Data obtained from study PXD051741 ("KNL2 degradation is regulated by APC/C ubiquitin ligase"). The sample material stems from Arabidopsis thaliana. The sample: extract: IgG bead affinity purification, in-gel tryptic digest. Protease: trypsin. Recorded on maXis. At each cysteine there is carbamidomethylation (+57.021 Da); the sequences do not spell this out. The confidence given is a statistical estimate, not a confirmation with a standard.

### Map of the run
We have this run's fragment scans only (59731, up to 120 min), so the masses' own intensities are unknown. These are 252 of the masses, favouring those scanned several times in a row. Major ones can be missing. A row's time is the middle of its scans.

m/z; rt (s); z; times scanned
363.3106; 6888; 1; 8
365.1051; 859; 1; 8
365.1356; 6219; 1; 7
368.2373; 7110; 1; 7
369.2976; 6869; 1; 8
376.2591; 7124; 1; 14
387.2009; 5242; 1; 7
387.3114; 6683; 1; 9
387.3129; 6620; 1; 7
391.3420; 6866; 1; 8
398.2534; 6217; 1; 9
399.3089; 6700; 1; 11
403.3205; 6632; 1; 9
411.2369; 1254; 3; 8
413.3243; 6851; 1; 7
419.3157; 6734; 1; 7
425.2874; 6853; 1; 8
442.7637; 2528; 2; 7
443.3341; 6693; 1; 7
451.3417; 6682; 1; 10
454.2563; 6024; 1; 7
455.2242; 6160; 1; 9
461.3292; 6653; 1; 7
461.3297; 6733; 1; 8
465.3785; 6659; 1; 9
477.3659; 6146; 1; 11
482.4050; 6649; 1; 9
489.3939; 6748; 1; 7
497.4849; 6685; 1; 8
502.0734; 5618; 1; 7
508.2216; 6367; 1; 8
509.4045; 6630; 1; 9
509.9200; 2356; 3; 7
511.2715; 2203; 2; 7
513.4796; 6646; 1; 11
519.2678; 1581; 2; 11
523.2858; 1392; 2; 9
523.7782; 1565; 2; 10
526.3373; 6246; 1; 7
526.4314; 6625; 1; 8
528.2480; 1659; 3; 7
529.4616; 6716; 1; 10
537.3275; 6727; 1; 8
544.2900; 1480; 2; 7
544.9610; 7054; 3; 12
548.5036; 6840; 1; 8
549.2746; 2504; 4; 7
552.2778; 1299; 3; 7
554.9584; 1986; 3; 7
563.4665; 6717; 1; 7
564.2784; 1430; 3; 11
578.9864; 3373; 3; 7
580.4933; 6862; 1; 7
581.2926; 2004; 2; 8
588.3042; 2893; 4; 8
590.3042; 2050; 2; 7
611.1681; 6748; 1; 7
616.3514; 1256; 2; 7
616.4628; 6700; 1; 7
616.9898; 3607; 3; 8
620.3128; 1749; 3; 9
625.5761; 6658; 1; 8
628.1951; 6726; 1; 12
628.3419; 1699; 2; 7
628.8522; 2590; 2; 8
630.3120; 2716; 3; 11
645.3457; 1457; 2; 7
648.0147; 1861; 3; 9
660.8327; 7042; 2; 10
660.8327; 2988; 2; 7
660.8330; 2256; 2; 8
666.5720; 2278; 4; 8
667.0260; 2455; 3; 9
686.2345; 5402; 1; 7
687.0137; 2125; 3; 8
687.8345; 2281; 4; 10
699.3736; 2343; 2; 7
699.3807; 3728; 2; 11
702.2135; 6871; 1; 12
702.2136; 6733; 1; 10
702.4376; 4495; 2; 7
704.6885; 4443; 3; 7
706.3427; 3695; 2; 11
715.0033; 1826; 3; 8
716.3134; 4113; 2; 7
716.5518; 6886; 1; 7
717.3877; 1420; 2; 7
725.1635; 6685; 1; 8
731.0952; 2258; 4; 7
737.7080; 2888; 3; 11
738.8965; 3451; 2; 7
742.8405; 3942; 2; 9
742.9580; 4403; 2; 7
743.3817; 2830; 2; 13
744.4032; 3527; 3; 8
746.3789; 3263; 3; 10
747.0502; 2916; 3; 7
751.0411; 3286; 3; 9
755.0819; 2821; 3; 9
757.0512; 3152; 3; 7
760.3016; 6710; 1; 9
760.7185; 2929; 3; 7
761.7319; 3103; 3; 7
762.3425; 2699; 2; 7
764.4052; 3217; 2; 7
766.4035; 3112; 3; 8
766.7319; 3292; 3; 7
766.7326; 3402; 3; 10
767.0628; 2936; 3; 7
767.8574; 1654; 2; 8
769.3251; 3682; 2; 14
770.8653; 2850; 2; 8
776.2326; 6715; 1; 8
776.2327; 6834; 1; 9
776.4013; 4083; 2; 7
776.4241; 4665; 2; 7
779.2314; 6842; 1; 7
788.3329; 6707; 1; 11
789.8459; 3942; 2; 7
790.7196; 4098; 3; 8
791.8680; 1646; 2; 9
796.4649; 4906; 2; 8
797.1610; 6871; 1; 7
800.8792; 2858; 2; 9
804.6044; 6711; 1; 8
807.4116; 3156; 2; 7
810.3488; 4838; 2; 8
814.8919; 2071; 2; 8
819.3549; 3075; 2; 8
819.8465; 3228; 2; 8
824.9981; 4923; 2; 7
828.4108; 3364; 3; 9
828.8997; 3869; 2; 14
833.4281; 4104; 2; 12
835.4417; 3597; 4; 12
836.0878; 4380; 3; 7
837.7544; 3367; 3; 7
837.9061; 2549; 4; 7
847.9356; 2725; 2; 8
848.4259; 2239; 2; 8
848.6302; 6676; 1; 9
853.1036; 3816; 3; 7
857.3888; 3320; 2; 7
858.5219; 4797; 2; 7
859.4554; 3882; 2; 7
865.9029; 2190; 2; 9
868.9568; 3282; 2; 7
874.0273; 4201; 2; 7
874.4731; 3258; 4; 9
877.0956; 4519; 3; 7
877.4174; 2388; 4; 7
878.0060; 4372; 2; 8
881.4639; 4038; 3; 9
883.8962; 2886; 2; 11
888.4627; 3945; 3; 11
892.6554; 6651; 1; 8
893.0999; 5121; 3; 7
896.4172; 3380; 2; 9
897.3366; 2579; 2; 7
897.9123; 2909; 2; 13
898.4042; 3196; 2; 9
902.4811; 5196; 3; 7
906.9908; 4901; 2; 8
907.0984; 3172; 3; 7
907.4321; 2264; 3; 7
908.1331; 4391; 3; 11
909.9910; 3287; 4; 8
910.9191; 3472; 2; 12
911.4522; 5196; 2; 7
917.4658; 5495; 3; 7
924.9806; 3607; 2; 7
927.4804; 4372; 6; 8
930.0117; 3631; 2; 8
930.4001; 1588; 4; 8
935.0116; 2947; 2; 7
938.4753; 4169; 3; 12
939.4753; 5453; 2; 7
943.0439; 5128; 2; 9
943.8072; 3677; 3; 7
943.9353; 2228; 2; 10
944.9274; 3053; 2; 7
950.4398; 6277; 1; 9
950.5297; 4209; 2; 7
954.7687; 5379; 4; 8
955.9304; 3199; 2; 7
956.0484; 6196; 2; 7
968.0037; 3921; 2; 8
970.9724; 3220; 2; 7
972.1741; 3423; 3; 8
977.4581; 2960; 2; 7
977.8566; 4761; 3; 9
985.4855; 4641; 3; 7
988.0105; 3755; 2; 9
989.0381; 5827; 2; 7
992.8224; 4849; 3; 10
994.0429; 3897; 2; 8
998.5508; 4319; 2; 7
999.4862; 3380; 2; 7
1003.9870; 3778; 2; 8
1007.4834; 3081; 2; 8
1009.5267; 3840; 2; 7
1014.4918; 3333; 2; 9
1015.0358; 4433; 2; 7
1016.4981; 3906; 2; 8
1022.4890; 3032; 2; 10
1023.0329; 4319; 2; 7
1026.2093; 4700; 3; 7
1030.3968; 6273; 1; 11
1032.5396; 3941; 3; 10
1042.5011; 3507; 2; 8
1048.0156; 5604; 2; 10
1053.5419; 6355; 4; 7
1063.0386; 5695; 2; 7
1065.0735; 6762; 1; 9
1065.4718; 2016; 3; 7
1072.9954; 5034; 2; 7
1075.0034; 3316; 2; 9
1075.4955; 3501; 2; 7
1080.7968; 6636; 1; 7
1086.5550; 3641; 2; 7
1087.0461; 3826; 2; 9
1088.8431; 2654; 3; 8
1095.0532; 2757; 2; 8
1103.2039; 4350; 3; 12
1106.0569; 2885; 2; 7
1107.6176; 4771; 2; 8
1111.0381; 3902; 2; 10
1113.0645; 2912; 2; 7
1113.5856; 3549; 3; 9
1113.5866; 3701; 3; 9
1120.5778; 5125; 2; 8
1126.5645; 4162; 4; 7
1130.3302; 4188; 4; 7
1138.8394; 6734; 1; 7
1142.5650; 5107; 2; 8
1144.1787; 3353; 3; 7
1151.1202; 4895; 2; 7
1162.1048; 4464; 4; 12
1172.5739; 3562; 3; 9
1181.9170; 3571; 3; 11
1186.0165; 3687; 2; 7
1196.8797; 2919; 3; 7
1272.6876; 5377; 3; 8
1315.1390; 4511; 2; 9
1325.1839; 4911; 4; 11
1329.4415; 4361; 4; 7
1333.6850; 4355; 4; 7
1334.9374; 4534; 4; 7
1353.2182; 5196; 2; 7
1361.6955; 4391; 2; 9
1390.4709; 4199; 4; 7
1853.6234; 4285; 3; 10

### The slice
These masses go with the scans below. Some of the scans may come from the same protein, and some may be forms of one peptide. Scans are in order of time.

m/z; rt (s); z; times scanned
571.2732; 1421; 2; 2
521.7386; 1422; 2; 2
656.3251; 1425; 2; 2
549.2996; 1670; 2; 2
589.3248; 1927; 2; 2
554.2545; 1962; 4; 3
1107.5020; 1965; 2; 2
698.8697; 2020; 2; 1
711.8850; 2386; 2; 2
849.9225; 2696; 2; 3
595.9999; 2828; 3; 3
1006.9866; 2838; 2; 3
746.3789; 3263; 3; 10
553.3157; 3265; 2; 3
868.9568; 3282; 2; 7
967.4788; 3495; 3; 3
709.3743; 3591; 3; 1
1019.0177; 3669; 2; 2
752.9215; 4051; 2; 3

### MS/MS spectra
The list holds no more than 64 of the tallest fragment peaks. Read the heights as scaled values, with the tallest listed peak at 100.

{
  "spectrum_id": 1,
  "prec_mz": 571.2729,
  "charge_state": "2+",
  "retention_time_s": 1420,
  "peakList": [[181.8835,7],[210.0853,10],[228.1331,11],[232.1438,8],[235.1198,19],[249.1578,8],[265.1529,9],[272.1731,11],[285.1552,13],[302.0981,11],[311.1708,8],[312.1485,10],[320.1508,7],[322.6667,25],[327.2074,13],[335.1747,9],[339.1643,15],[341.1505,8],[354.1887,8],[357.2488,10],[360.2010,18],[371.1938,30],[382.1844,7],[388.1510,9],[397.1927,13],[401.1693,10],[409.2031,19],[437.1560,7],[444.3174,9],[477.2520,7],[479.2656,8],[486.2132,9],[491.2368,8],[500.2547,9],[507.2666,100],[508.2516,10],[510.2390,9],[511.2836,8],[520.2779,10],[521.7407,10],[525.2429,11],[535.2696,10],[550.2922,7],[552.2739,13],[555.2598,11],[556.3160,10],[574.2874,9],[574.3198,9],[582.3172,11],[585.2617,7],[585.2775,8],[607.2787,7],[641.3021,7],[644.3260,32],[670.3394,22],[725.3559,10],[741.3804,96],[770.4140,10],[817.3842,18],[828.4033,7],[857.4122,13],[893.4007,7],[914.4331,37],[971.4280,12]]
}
Best hit: VADDPHFQGR (prob. 0.99)
Matched peaks: [(232.1438, "y2+"), (360.2010, "y3+"), (507.2666, "y4+"), (644.3260, "y5+"), (322.6667, "y5++"), (741.3804, "y6+"), (371.1938, "y6++"), (971.4280, "y8+"), (486.2132, "y8++"), (521.7407, "y9++"), (401.1693, "b4+"), (302.0981, "internal-ADD")]

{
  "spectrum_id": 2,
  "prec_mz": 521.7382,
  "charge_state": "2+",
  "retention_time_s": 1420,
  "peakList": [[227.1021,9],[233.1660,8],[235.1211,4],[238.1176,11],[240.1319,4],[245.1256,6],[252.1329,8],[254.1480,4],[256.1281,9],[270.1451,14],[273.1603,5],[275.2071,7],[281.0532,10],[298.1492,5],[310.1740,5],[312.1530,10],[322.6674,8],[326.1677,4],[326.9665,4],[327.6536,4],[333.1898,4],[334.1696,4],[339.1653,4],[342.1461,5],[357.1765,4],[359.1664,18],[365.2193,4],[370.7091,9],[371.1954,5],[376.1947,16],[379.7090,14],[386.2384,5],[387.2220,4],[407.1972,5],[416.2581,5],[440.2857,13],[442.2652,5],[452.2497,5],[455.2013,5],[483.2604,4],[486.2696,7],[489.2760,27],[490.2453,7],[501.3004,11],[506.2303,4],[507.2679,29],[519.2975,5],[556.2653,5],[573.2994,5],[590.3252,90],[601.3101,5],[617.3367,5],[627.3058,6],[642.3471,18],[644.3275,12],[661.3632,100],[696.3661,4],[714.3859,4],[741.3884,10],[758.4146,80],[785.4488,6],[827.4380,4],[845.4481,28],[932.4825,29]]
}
Against scan 1, this peptide measures about 99.07 Da lighter. Shared peaks include that scan's y4+, y5+, y5++, y6+ and y6++.
Best hit: ADDPHFQGR (prob. 0.60)
Matched peaks: [(507.2679, "y4+"), (644.3275, "y5+"), (322.6674, "y5++"), (741.3884, "y6+"), (371.1954, "y6++"), (342.1461, "b6++"), (490.2453, "y4-NH3+"), (627.3058, "y5-NH3+")]

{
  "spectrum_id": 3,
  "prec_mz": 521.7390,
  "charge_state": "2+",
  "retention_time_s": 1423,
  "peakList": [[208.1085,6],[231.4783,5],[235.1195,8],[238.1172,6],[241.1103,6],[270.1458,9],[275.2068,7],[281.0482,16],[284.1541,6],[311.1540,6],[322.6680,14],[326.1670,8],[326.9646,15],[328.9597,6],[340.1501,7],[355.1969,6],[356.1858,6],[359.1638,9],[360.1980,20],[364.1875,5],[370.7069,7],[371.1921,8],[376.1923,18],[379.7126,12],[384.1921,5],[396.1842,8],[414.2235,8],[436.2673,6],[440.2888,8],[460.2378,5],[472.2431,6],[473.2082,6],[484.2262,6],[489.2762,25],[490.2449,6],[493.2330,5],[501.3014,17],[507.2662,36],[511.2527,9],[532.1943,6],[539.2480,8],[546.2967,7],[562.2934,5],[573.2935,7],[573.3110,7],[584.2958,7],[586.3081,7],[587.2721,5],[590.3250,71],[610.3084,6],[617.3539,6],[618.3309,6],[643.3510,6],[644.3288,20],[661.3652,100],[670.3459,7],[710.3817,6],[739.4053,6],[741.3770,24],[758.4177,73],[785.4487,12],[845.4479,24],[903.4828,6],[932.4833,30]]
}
Compared with scan 1, this peptide measures about 99.07 Da lighter. The peaks in common include scan 1's y3+, y4+, y5+, y5++, y6+ and y6++.
Best hit: ADDPHFQGR (prob. 0.98)
Matched peaks: [(360.1980, "y3+"), (507.2662, "y4+"), (644.3288, "y5+"), (322.6680, "y5++"), (741.3770, "y6+"), (371.1921, "y6++"), (490.2449, "y4-NH3+")]

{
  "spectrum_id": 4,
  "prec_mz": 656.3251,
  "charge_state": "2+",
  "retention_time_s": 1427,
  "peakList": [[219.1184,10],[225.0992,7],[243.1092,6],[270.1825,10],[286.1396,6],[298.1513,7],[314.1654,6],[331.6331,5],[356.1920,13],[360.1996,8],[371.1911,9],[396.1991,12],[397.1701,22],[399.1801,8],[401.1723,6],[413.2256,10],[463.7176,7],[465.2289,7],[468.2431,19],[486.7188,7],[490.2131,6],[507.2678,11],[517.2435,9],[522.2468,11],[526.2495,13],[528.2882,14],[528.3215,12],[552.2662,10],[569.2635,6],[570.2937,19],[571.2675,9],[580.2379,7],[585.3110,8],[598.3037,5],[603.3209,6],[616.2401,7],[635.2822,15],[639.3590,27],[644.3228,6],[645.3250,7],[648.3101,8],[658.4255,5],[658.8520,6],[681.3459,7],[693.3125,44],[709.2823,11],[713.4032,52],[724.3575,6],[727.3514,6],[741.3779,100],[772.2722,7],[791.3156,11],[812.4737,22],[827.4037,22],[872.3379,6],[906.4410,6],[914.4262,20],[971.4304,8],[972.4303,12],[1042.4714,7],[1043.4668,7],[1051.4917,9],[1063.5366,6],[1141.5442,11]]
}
Relative to scan 1, the neutral mass is about 170.10 Da heavier. Recurring here: scan 1's y3+, y4+, y5+, y6+, y6++ and y8+. Moved by the same mass: scan 1's b4+ to 571.2675 (b6+ here).
Best hit: AVVADDPHFQGR (prob. 0.99)
Matched peaks: [(360.1996, "y3+"), (507.2678, "y4+"), (644.3228, "y5+"), (741.3779, "y6+"), (371.1911, "y6++"), (971.4304, "y8+"), (1042.4714, "y9+"), (1141.5442, "y10+"), (270.1825, "b3+"), (571.2675, "b6+"), (569.2635, "b11++"), (724.3575, "y6-NH3+"), (286.1396, "internal-VAD"), (1043.4668, "y9+ isotope")]

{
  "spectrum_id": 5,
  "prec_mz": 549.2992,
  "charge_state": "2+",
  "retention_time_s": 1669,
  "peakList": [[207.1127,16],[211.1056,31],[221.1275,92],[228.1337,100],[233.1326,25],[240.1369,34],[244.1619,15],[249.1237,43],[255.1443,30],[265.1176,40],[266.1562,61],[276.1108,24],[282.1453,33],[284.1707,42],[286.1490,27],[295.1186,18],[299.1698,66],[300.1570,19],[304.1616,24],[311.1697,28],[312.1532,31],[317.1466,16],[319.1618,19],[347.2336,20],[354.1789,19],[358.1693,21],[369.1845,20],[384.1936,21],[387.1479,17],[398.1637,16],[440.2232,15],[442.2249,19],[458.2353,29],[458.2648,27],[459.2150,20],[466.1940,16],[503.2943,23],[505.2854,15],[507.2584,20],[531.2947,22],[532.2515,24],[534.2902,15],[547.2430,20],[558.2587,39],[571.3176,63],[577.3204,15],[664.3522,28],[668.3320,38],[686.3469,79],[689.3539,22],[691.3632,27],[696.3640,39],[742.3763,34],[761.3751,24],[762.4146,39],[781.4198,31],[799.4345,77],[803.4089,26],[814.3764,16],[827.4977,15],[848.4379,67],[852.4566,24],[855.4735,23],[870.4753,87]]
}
Best hit: NLAIDISSHK (prob. 0.99)
Matched peaks: [(284.1707, "y2+"), (458.2353, "y4+"), (571.3176, "y5+"), (686.3469, "y6+"), (799.4345, "y7+"), (870.4753, "y8+"), (228.1337, "b2+"), (299.1698, "b3+"), (354.1789, "y3-NH3+"), (440.2232, "y4-H2O+"), (668.3320, "y6-H2O+"), (781.4198, "y7-H2O+"), (852.4566, "y8-H2O+"), (211.1056, "b2-NH3+"), (282.1453, "b3-NH3+"), (300.1570, "internal-AID")]

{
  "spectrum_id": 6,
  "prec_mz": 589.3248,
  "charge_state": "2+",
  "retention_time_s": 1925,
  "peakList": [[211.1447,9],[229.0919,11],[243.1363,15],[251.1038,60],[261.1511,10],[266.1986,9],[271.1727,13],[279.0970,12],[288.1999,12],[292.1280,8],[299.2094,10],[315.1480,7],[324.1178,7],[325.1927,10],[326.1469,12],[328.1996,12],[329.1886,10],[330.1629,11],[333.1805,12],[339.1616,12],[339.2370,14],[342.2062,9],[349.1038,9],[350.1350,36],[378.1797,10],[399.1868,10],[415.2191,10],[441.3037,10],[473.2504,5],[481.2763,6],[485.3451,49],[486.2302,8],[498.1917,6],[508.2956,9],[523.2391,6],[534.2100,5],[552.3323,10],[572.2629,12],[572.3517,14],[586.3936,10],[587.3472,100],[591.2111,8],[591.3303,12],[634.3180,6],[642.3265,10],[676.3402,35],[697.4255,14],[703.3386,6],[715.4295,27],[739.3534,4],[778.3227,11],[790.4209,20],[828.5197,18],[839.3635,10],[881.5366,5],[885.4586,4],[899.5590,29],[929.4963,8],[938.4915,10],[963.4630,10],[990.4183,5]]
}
Best hit: DYAIETPLKK (prob. 0.99)
Matched peaks: [(485.3451, "y4+"), (586.3936, "y5+"), (715.4295, "y6+"), (828.5197, "y7+"), (899.5590, "y8+"), (279.0970, "b2+"), (350.1350, "b3+"), (697.4255, "y6-H2O+"), (251.1038, "a2+"), (339.2370, "internal-PLK"), (415.2191, "internal-AIET")]

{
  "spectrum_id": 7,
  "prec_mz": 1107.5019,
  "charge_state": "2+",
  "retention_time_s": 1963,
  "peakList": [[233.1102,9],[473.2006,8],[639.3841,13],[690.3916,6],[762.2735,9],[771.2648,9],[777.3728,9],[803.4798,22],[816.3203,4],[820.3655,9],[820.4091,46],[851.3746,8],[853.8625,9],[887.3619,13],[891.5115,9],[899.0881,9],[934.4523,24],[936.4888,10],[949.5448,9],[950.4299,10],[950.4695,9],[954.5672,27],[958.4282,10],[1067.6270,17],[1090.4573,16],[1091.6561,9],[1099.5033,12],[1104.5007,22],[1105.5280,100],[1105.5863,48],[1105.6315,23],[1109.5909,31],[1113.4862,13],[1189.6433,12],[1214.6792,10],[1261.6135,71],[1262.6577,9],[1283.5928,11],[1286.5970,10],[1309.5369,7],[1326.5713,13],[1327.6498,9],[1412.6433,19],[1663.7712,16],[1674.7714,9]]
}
Best hit: SSGDNFHAAPNIDHSQDFVR (prob. 0.60)
Matched peaks: [(1327.6498, "y11+"), (934.4523, "y16++"), (816.3203, "b8+"), (887.3619, "b9+"), (1326.5713, "b13+"), (1099.5033, "y9-NH3+"), (1309.5369, "b13-NH3+")]

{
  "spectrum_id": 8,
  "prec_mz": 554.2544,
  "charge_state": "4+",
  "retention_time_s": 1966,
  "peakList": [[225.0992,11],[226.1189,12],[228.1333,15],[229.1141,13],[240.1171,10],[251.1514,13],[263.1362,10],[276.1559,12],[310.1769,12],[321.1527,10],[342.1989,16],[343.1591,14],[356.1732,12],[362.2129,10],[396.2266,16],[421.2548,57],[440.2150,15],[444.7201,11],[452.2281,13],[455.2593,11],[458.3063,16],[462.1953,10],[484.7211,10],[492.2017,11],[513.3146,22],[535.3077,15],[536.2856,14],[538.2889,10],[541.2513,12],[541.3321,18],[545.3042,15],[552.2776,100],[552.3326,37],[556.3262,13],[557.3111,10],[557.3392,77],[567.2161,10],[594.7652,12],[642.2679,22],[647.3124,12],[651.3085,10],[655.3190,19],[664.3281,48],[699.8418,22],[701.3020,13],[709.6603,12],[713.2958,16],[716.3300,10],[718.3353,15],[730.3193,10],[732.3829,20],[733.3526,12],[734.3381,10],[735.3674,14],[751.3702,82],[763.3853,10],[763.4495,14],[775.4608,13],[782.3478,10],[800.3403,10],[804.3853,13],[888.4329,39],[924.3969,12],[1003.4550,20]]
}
Best hit: SSGDNFHAAPNIDHSQDFVR (prob. 0.90)
Matched peaks: [(421.2548, "y3+"), (536.2856, "y4+"), (664.3281, "y5+"), (751.3702, "y6+"), (888.4329, "y7+"), (444.7201, "y7++"), (1003.4550, "y8+"), (699.8418, "y12++"), (735.3674, "y13++"), (709.6603, "y19+++"), (647.3124, "y5-NH3+"), (733.3526, "y6-H2O+"), (734.3381, "y6-NH3+"), (655.3190, "y11-H2O++"), (343.1591, "internal-NID"), (356.1732, "internal-FHA"), (396.2266, "internal-APNI"), (440.2150, "internal-PNID")]

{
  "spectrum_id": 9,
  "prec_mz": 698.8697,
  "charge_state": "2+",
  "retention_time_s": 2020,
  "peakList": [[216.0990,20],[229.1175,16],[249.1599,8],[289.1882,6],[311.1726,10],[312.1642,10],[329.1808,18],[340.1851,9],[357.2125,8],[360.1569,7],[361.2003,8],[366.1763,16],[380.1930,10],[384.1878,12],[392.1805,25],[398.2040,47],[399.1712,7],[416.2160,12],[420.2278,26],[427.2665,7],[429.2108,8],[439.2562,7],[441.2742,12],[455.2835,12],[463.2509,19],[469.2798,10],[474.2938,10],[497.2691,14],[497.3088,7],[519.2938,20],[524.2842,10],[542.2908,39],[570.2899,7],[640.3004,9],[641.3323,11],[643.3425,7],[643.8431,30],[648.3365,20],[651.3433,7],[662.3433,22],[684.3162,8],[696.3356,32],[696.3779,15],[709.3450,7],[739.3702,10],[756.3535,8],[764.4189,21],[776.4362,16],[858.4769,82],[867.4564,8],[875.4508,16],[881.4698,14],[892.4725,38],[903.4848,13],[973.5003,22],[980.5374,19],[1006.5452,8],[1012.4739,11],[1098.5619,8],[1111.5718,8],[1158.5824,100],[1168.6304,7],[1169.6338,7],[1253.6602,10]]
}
Best hit: VEYIQSTLTSQK (prob. 0.90)
Matched peaks: [(463.2509, "y4+"), (764.4189, "y7+"), (892.4725, "y8+"), (1168.6304, "y10+"), (229.1175, "b2+"), (392.1805, "b3+"), (875.4508, "y8-NH3+"), (1169.6338, "y10+ isotope")]

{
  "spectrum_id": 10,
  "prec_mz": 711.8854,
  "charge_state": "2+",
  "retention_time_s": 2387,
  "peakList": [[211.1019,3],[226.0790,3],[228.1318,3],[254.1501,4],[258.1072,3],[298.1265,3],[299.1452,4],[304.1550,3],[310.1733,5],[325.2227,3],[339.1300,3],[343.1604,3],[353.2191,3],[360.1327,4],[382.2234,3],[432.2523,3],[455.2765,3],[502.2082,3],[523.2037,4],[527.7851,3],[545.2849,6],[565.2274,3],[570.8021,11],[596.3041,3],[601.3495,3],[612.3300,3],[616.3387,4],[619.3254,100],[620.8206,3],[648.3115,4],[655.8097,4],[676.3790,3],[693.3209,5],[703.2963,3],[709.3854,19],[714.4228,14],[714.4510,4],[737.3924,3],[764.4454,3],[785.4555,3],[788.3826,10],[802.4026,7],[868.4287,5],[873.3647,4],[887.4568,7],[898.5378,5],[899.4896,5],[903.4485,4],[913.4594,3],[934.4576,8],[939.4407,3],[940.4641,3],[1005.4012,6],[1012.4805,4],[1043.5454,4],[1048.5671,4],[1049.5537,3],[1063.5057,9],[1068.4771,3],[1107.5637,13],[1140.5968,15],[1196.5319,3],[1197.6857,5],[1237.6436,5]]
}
Best hit: GKPPGVVGWWPSR (prob. 0.99)
Matched peaks: [(545.2849, "y4+"), (788.3826, "y6+"), (887.4568, "y7+"), (1043.5454, "y9+"), (1140.5968, "y10+"), (570.8021, "y10++"), (1237.6436, "y11+"), (619.3254, "y11++"), (254.1501, "internal-PGV"), (353.2191, "internal-PGVV")]

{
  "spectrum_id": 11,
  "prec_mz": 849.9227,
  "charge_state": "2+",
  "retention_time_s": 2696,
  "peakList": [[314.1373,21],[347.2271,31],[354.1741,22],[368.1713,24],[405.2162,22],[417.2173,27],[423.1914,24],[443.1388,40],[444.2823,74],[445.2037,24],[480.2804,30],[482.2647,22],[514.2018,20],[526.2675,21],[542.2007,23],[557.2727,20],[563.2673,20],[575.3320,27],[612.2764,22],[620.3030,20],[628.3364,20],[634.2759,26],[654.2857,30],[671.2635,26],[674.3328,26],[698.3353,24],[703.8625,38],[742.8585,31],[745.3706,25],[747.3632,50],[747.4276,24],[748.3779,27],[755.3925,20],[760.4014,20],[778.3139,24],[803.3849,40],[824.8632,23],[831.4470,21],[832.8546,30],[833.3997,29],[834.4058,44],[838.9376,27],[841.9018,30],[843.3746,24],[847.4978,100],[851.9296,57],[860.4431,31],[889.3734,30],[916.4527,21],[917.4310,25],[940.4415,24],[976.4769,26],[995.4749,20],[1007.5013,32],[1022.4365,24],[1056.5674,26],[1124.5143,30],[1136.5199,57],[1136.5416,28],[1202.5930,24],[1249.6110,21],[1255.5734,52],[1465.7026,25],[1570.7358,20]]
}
Best hit: KGLQEFYEEMPISK (prob. 0.99)
Matched peaks: [(347.2271, "y3+"), (444.2823, "y4+"), (575.3320, "y5+"), (833.3997, "y7+"), (1570.7358, "y13+"), (995.4749, "b8+"), (1124.5143, "b9+"), (1255.5734, "b10+"), (1465.7026, "b12+"), (563.2673, "y9-H2O++")]

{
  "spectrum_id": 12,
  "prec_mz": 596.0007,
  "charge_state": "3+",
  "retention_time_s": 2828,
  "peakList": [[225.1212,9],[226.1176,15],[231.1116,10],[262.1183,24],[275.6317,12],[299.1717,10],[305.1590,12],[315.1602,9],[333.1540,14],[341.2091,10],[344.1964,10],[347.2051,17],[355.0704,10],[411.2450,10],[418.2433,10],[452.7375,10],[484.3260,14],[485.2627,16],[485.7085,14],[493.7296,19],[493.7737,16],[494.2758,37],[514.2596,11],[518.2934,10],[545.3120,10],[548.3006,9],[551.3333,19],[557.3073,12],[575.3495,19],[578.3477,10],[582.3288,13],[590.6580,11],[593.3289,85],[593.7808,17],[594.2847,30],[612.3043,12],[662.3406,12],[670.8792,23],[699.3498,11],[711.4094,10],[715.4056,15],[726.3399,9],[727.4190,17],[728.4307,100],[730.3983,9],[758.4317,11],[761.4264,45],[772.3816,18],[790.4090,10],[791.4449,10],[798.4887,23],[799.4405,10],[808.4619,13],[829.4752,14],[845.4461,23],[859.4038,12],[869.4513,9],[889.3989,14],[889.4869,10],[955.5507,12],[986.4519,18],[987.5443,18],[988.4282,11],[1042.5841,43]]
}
Best hit: GFGALGQLSNIPLKQDK (prob. 0.99)
Matched peaks: [(518.2934, "y4+"), (728.4307, "y6+"), (955.5507, "y8+"), (1042.5841, "y9+"), (578.3477, "y10++"), (670.8792, "y12++"), (727.4190, "y13++"), (791.4449, "y15++"), (262.1183, "b3+"), (333.1540, "b4+"), (711.4094, "y6-NH3+"), (305.1590, "a4+"), (299.1717, "internal-LGQ")]

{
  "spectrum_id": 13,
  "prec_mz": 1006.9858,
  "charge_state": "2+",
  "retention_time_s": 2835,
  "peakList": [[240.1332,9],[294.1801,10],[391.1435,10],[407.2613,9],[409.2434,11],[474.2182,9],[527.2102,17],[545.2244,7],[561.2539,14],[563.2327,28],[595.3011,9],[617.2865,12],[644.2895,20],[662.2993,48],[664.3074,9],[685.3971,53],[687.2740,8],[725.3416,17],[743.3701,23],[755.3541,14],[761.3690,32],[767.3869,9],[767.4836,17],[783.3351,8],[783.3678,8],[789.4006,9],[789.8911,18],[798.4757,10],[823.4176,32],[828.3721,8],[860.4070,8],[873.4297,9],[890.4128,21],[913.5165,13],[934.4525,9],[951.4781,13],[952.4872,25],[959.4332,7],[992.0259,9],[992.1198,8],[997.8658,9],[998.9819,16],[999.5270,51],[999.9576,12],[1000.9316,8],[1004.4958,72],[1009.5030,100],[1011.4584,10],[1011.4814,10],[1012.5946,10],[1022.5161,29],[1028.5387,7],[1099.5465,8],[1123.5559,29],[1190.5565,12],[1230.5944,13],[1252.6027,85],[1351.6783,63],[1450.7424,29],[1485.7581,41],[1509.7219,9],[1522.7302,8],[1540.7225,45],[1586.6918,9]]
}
Best hit: TSSDTAVVETAQSDDVIFK (prob. 0.99)
Matched peaks: [(294.1801, "y2+"), (407.2613, "y3+"), (823.4176, "y7+"), (951.4781, "y8+"), (1022.5161, "y9+"), (1123.5559, "y10+"), (1252.6027, "y11+"), (1351.6783, "y12+"), (1450.7424, "y13+"), (391.1435, "b4+"), (563.2327, "b6+"), (662.2993, "b7+"), (761.3690, "b8+"), (890.4128, "b9+"), (1190.5565, "b12+"), (934.4525, "y8-NH3+"), (1004.4958, "y9-H2O+"), (545.2244, "b6-H2O+"), (644.2895, "b7-H2O+")]

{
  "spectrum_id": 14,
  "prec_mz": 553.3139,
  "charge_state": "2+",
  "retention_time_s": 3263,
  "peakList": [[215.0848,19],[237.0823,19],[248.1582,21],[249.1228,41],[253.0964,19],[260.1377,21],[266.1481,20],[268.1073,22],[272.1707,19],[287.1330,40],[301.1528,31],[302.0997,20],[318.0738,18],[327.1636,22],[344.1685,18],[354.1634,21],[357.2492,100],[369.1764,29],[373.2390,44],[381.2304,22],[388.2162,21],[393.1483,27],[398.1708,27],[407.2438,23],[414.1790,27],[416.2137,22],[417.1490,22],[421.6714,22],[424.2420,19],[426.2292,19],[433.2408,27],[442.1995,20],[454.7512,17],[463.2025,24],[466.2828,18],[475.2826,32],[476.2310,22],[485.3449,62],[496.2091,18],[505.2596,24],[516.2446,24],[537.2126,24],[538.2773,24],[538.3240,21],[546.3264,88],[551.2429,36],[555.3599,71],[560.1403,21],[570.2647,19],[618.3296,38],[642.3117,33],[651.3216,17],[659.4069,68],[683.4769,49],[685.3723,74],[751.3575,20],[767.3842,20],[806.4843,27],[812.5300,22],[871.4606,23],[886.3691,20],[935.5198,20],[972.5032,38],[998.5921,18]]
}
Best hit: unassigned

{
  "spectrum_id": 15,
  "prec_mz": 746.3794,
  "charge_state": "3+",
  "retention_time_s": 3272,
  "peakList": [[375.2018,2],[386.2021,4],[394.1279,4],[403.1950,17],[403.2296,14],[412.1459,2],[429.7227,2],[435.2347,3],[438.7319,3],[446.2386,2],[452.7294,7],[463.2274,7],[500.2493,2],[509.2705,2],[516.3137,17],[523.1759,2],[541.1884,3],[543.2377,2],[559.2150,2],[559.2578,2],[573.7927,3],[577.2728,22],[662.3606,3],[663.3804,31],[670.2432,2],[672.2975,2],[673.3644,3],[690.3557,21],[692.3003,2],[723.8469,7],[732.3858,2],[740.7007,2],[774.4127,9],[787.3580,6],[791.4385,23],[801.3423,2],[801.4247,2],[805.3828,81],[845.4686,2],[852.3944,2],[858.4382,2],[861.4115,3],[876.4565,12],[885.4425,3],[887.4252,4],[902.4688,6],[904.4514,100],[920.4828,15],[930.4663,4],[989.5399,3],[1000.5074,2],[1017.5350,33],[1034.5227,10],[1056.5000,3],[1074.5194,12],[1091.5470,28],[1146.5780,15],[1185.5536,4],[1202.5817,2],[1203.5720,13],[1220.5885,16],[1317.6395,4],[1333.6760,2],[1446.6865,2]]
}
Best hit: unassigned

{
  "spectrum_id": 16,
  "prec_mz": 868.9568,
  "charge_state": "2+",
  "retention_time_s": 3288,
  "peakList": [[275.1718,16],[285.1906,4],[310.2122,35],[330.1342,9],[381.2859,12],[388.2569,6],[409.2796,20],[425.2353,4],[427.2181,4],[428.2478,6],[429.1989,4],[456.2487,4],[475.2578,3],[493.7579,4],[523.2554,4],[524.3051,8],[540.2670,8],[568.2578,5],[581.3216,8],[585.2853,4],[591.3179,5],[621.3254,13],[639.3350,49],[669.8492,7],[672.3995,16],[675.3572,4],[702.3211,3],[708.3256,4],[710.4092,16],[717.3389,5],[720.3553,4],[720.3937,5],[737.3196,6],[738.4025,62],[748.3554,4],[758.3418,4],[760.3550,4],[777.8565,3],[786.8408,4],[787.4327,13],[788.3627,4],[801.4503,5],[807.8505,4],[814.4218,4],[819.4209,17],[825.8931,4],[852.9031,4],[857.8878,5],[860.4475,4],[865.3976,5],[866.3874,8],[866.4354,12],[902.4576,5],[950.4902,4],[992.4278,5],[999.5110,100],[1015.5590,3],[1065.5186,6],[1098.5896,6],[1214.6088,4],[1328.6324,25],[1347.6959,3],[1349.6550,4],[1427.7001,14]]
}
Best hit: VPLVDDVPDN[+0.9840]GNLIGAK (prob. 0.99)
Matched peaks: [(275.1718, "y3+"), (388.2569, "y4+"), (672.3995, "y7+"), (787.4327, "y8+"), (902.4576, "y9+"), (999.5110, "y10+"), (1098.5896, "y11+"), (1328.6324, "y13+"), (1427.7001, "y14+"), (819.4209, "y16++"), (310.2122, "b3+"), (409.2796, "b4+"), (524.3051, "b5+"), (639.3350, "b6+"), (738.4025, "b7+"), (950.4902, "b9+"), (1065.5186, "b10+"), (1349.6550, "b13+"), (621.3254, "b6-H2O+"), (720.3937, "b7-H2O+"), (381.2859, "a4+"), (710.4092, "a7+"), (860.4475, "precursor-NH3++"), (429.1989, "internal-VDDV"), (540.2670, "internal-PLVDD")]

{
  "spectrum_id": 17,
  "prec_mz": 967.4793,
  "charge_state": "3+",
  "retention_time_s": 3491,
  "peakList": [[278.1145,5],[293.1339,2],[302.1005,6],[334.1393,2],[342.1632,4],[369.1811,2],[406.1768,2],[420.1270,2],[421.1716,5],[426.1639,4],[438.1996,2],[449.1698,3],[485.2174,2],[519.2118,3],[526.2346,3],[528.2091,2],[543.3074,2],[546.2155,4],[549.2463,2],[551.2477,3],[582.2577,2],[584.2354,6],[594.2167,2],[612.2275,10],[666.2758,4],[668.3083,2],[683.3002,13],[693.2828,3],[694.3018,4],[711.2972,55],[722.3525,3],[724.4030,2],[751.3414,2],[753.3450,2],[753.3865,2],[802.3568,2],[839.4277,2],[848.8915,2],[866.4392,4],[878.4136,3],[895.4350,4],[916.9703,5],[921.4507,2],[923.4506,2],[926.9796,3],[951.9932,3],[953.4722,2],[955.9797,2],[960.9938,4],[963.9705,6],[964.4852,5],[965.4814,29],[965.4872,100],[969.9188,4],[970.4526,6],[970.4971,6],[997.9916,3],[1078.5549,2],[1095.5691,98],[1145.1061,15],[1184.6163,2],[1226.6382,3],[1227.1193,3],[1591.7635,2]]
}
Best hit: GEDFYVPFLTSSSSPVETEAAQVSKPK (prob. 0.60)
Matched peaks: [(866.4392, "y17++"), (916.9703, "y18++"), (1095.5691, "y21++"), (1145.1061, "y22++"), (1226.6382, "y23++"), (302.1005, "b3+"), (449.1698, "b4+"), (612.2275, "b5+"), (711.2972, "b6+"), (964.4852, "y19-H2O++"), (594.2167, "b5-H2O+"), (693.2828, "b6-H2O+"), (421.1716, "a4+"), (584.2354, "a5+"), (426.1639, "internal-DFY")]

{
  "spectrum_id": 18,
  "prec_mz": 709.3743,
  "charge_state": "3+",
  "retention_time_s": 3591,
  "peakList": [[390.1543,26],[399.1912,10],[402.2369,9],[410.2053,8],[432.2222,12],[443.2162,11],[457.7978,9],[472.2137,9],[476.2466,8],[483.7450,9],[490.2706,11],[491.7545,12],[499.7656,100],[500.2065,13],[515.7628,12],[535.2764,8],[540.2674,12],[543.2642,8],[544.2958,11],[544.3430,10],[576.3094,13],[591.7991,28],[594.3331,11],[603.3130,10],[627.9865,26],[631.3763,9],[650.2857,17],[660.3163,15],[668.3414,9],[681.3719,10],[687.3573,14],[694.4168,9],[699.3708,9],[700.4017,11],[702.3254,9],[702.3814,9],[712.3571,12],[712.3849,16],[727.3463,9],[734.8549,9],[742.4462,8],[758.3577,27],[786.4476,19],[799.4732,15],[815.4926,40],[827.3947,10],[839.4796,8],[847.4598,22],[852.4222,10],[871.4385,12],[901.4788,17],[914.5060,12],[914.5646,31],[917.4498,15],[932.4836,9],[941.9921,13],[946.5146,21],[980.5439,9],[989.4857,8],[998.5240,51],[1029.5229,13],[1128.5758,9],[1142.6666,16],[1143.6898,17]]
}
Best hit: DFKVPLVDDVPDNGNLIGAK (prob. 0.90)
Matched peaks: [(786.4476, "y8+"), (901.4788, "y9+"), (998.5240, "y10+"), (499.7656, "y10++"), (490.2706, "b4+"), (700.4017, "b6+"), (799.4732, "b7+"), (914.5060, "b8+"), (1029.5229, "b9+"), (1128.5758, "b10+"), (443.2162, "internal-LVDD"), (540.2674, "internal-PLVDD")]
Probably mixed in: FQDLVALSLIGNK/2 at m/z 709.41, with y5+ 544.3430, b5+ 603.3130, y6+ 631.3763, y8+ 815.4926, y9+ 914.5646

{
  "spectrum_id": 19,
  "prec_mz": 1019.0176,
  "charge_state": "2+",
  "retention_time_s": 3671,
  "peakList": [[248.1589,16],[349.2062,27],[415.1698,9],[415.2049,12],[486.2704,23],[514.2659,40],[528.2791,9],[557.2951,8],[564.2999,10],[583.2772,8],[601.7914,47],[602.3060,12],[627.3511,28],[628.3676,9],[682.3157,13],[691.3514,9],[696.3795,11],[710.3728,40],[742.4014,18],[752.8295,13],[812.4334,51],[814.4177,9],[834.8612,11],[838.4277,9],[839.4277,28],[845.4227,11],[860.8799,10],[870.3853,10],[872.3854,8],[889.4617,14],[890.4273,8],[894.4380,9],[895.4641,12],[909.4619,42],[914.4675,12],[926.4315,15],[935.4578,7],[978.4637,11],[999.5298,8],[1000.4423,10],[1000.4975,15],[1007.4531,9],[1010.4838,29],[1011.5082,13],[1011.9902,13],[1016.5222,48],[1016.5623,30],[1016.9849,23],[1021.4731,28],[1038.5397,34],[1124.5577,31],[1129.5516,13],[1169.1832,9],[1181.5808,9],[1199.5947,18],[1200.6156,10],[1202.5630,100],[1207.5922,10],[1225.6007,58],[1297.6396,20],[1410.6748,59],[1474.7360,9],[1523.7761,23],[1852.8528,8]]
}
Best hit: IVDWINATSGAAGAFDVTTK (prob. 0.99)
Matched peaks: [(248.1589, "y2+"), (349.2062, "y3+"), (710.3728, "y6+"), (838.4277, "y8+"), (909.4619, "y9+"), (1124.5577, "y12+"), (1225.6007, "y13+"), (1410.6748, "y15+"), (1523.7761, "y16+"), (514.2659, "b4+"), (627.3511, "b5+"), (812.4334, "b7+"), (1000.4975, "b9+"), (1199.5947, "b12+"), (1474.7360, "b15+"), (1207.5922, "y13-H2O+"), (895.4641, "b8-H2O+"), (1181.5808, "b12-H2O+"), (486.2704, "a4+")]

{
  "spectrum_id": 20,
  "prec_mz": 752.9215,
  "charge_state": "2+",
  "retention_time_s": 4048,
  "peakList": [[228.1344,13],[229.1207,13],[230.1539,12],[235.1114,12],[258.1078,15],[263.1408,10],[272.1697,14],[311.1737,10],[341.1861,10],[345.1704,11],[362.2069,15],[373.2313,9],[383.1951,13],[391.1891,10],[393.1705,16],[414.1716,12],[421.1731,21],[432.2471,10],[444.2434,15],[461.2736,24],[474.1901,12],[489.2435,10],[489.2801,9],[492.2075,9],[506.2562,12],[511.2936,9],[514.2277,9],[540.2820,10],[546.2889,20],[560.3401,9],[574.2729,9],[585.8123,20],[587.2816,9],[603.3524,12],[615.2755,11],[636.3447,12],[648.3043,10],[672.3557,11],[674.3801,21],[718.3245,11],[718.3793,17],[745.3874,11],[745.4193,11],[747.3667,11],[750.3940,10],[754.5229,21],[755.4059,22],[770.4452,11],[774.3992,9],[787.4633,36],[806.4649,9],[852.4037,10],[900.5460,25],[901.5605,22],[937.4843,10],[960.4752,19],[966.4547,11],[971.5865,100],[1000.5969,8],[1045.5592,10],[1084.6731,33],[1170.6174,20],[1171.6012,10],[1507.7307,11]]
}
Best hit: DAAYLALLNVVNTK (prob. 0.99)
Matched peaks: [(362.2069, "y3+"), (461.2736, "y4+"), (560.3401, "y5+"), (674.3801, "y6+"), (787.4633, "y7+"), (900.5460, "y8+"), (971.5865, "y9+"), (1084.6731, "y10+"), (258.1078, "b3+"), (421.1731, "b4+"), (718.3793, "b7+"), (230.1539, "y2-H2O+"), (345.1704, "y3-NH3+"), (444.2434, "y4-NH3+"), (770.4452, "y7-NH3+"), (587.2816, "b6-H2O+")]

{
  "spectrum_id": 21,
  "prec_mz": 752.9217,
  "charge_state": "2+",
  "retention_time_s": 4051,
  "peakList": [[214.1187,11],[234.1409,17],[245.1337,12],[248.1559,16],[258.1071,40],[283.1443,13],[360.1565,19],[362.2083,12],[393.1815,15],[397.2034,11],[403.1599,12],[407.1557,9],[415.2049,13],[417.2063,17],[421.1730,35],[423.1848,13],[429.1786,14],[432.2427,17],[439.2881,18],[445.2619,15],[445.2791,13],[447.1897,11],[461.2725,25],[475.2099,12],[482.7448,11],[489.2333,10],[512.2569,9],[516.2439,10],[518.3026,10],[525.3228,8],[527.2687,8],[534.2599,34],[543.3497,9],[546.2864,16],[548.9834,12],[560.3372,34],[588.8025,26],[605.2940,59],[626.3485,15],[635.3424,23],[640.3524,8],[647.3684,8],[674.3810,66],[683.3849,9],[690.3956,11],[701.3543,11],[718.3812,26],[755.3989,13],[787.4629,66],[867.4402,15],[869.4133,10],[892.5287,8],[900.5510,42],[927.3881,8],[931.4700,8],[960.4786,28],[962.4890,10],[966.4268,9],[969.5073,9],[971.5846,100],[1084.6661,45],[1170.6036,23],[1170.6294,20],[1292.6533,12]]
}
The same precursor as scan 20 and at about the same time. Recurring here: scan 20's y3+, y4+, y5+, y6+, y7+, y8+, y9+ and y10+.
Best hit: DAAYLALLNVVNTK (prob. 0.99)
Matched peaks: [(248.1559, "y2+"), (362.2083, "y3+"), (461.2725, "y4+"), (560.3372, "y5+"), (674.3810, "y6+"), (787.4629, "y7+"), (900.5510, "y8+"), (971.5846, "y9+"), (1084.6661, "y10+"), (258.1071, "b3+"), (421.1730, "b4+"), (534.2599, "b5+"), (605.2940, "b6+"), (718.3812, "b7+"), (403.1599, "b4-H2O+"), (516.2439, "b5-H2O+"), (214.1187, "internal-NV")]

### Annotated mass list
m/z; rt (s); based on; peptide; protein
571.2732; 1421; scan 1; VADDPHFQGR; AMY3
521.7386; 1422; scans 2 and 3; ADDPHFQGR; AMY3
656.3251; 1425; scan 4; AVVADDPHFQGR; AMY3
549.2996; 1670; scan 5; NLAIDISSHK; AMY3
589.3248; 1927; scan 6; DYAIETPLKK; AMY3
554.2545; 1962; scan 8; SSGDNFHAAPNIDHSQDFVR; AMY3
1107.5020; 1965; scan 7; SSGDNFHAAPNIDHSQDFVR (uncertain); AMY3, if the peptide is right
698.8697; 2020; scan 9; VEYIQSTLTSQK; MLH1
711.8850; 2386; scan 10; GKPPGVVGWWPSR; AMY3
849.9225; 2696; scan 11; KGLQEFYEEMPISK; AMY3
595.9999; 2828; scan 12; GFGALGQLSNIPLKQDK; AMY3
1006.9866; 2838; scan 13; TSSDTAVVETAQSDDVIFK; AMY3
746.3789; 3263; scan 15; no label; -
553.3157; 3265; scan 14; no label; -
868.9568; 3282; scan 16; VPLVDDVPDN[+0.9840]GNLIGAK; AMY3
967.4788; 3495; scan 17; GEDFYVPFLTSSSSPVETEAAQVSKPK (uncertain); AMY3, if the peptide is right
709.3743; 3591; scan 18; DFKVPLVDDVPDNGNLIGAK; AMY3
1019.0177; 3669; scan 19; IVDWINATSGAAGAFDVTTK; AMY3
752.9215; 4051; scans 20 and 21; DAAYLALLNVVNTK; SEC15A

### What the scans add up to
- Scans 1, 3, 4, 5, 6, 8, 10, 11, 12, 13, 16, 18 and 19: 13 peptides of Alpha-amylase 3, chloroplastic (AMY3, Q94A41). These scans cover residues 67-85, 157-166, 208-227, 229-245, 257-270, 426-435, 610-621, 625-644, 714-733 and 753-765 of its 887 residues. Scans 2, 7 and 17 may belong here too.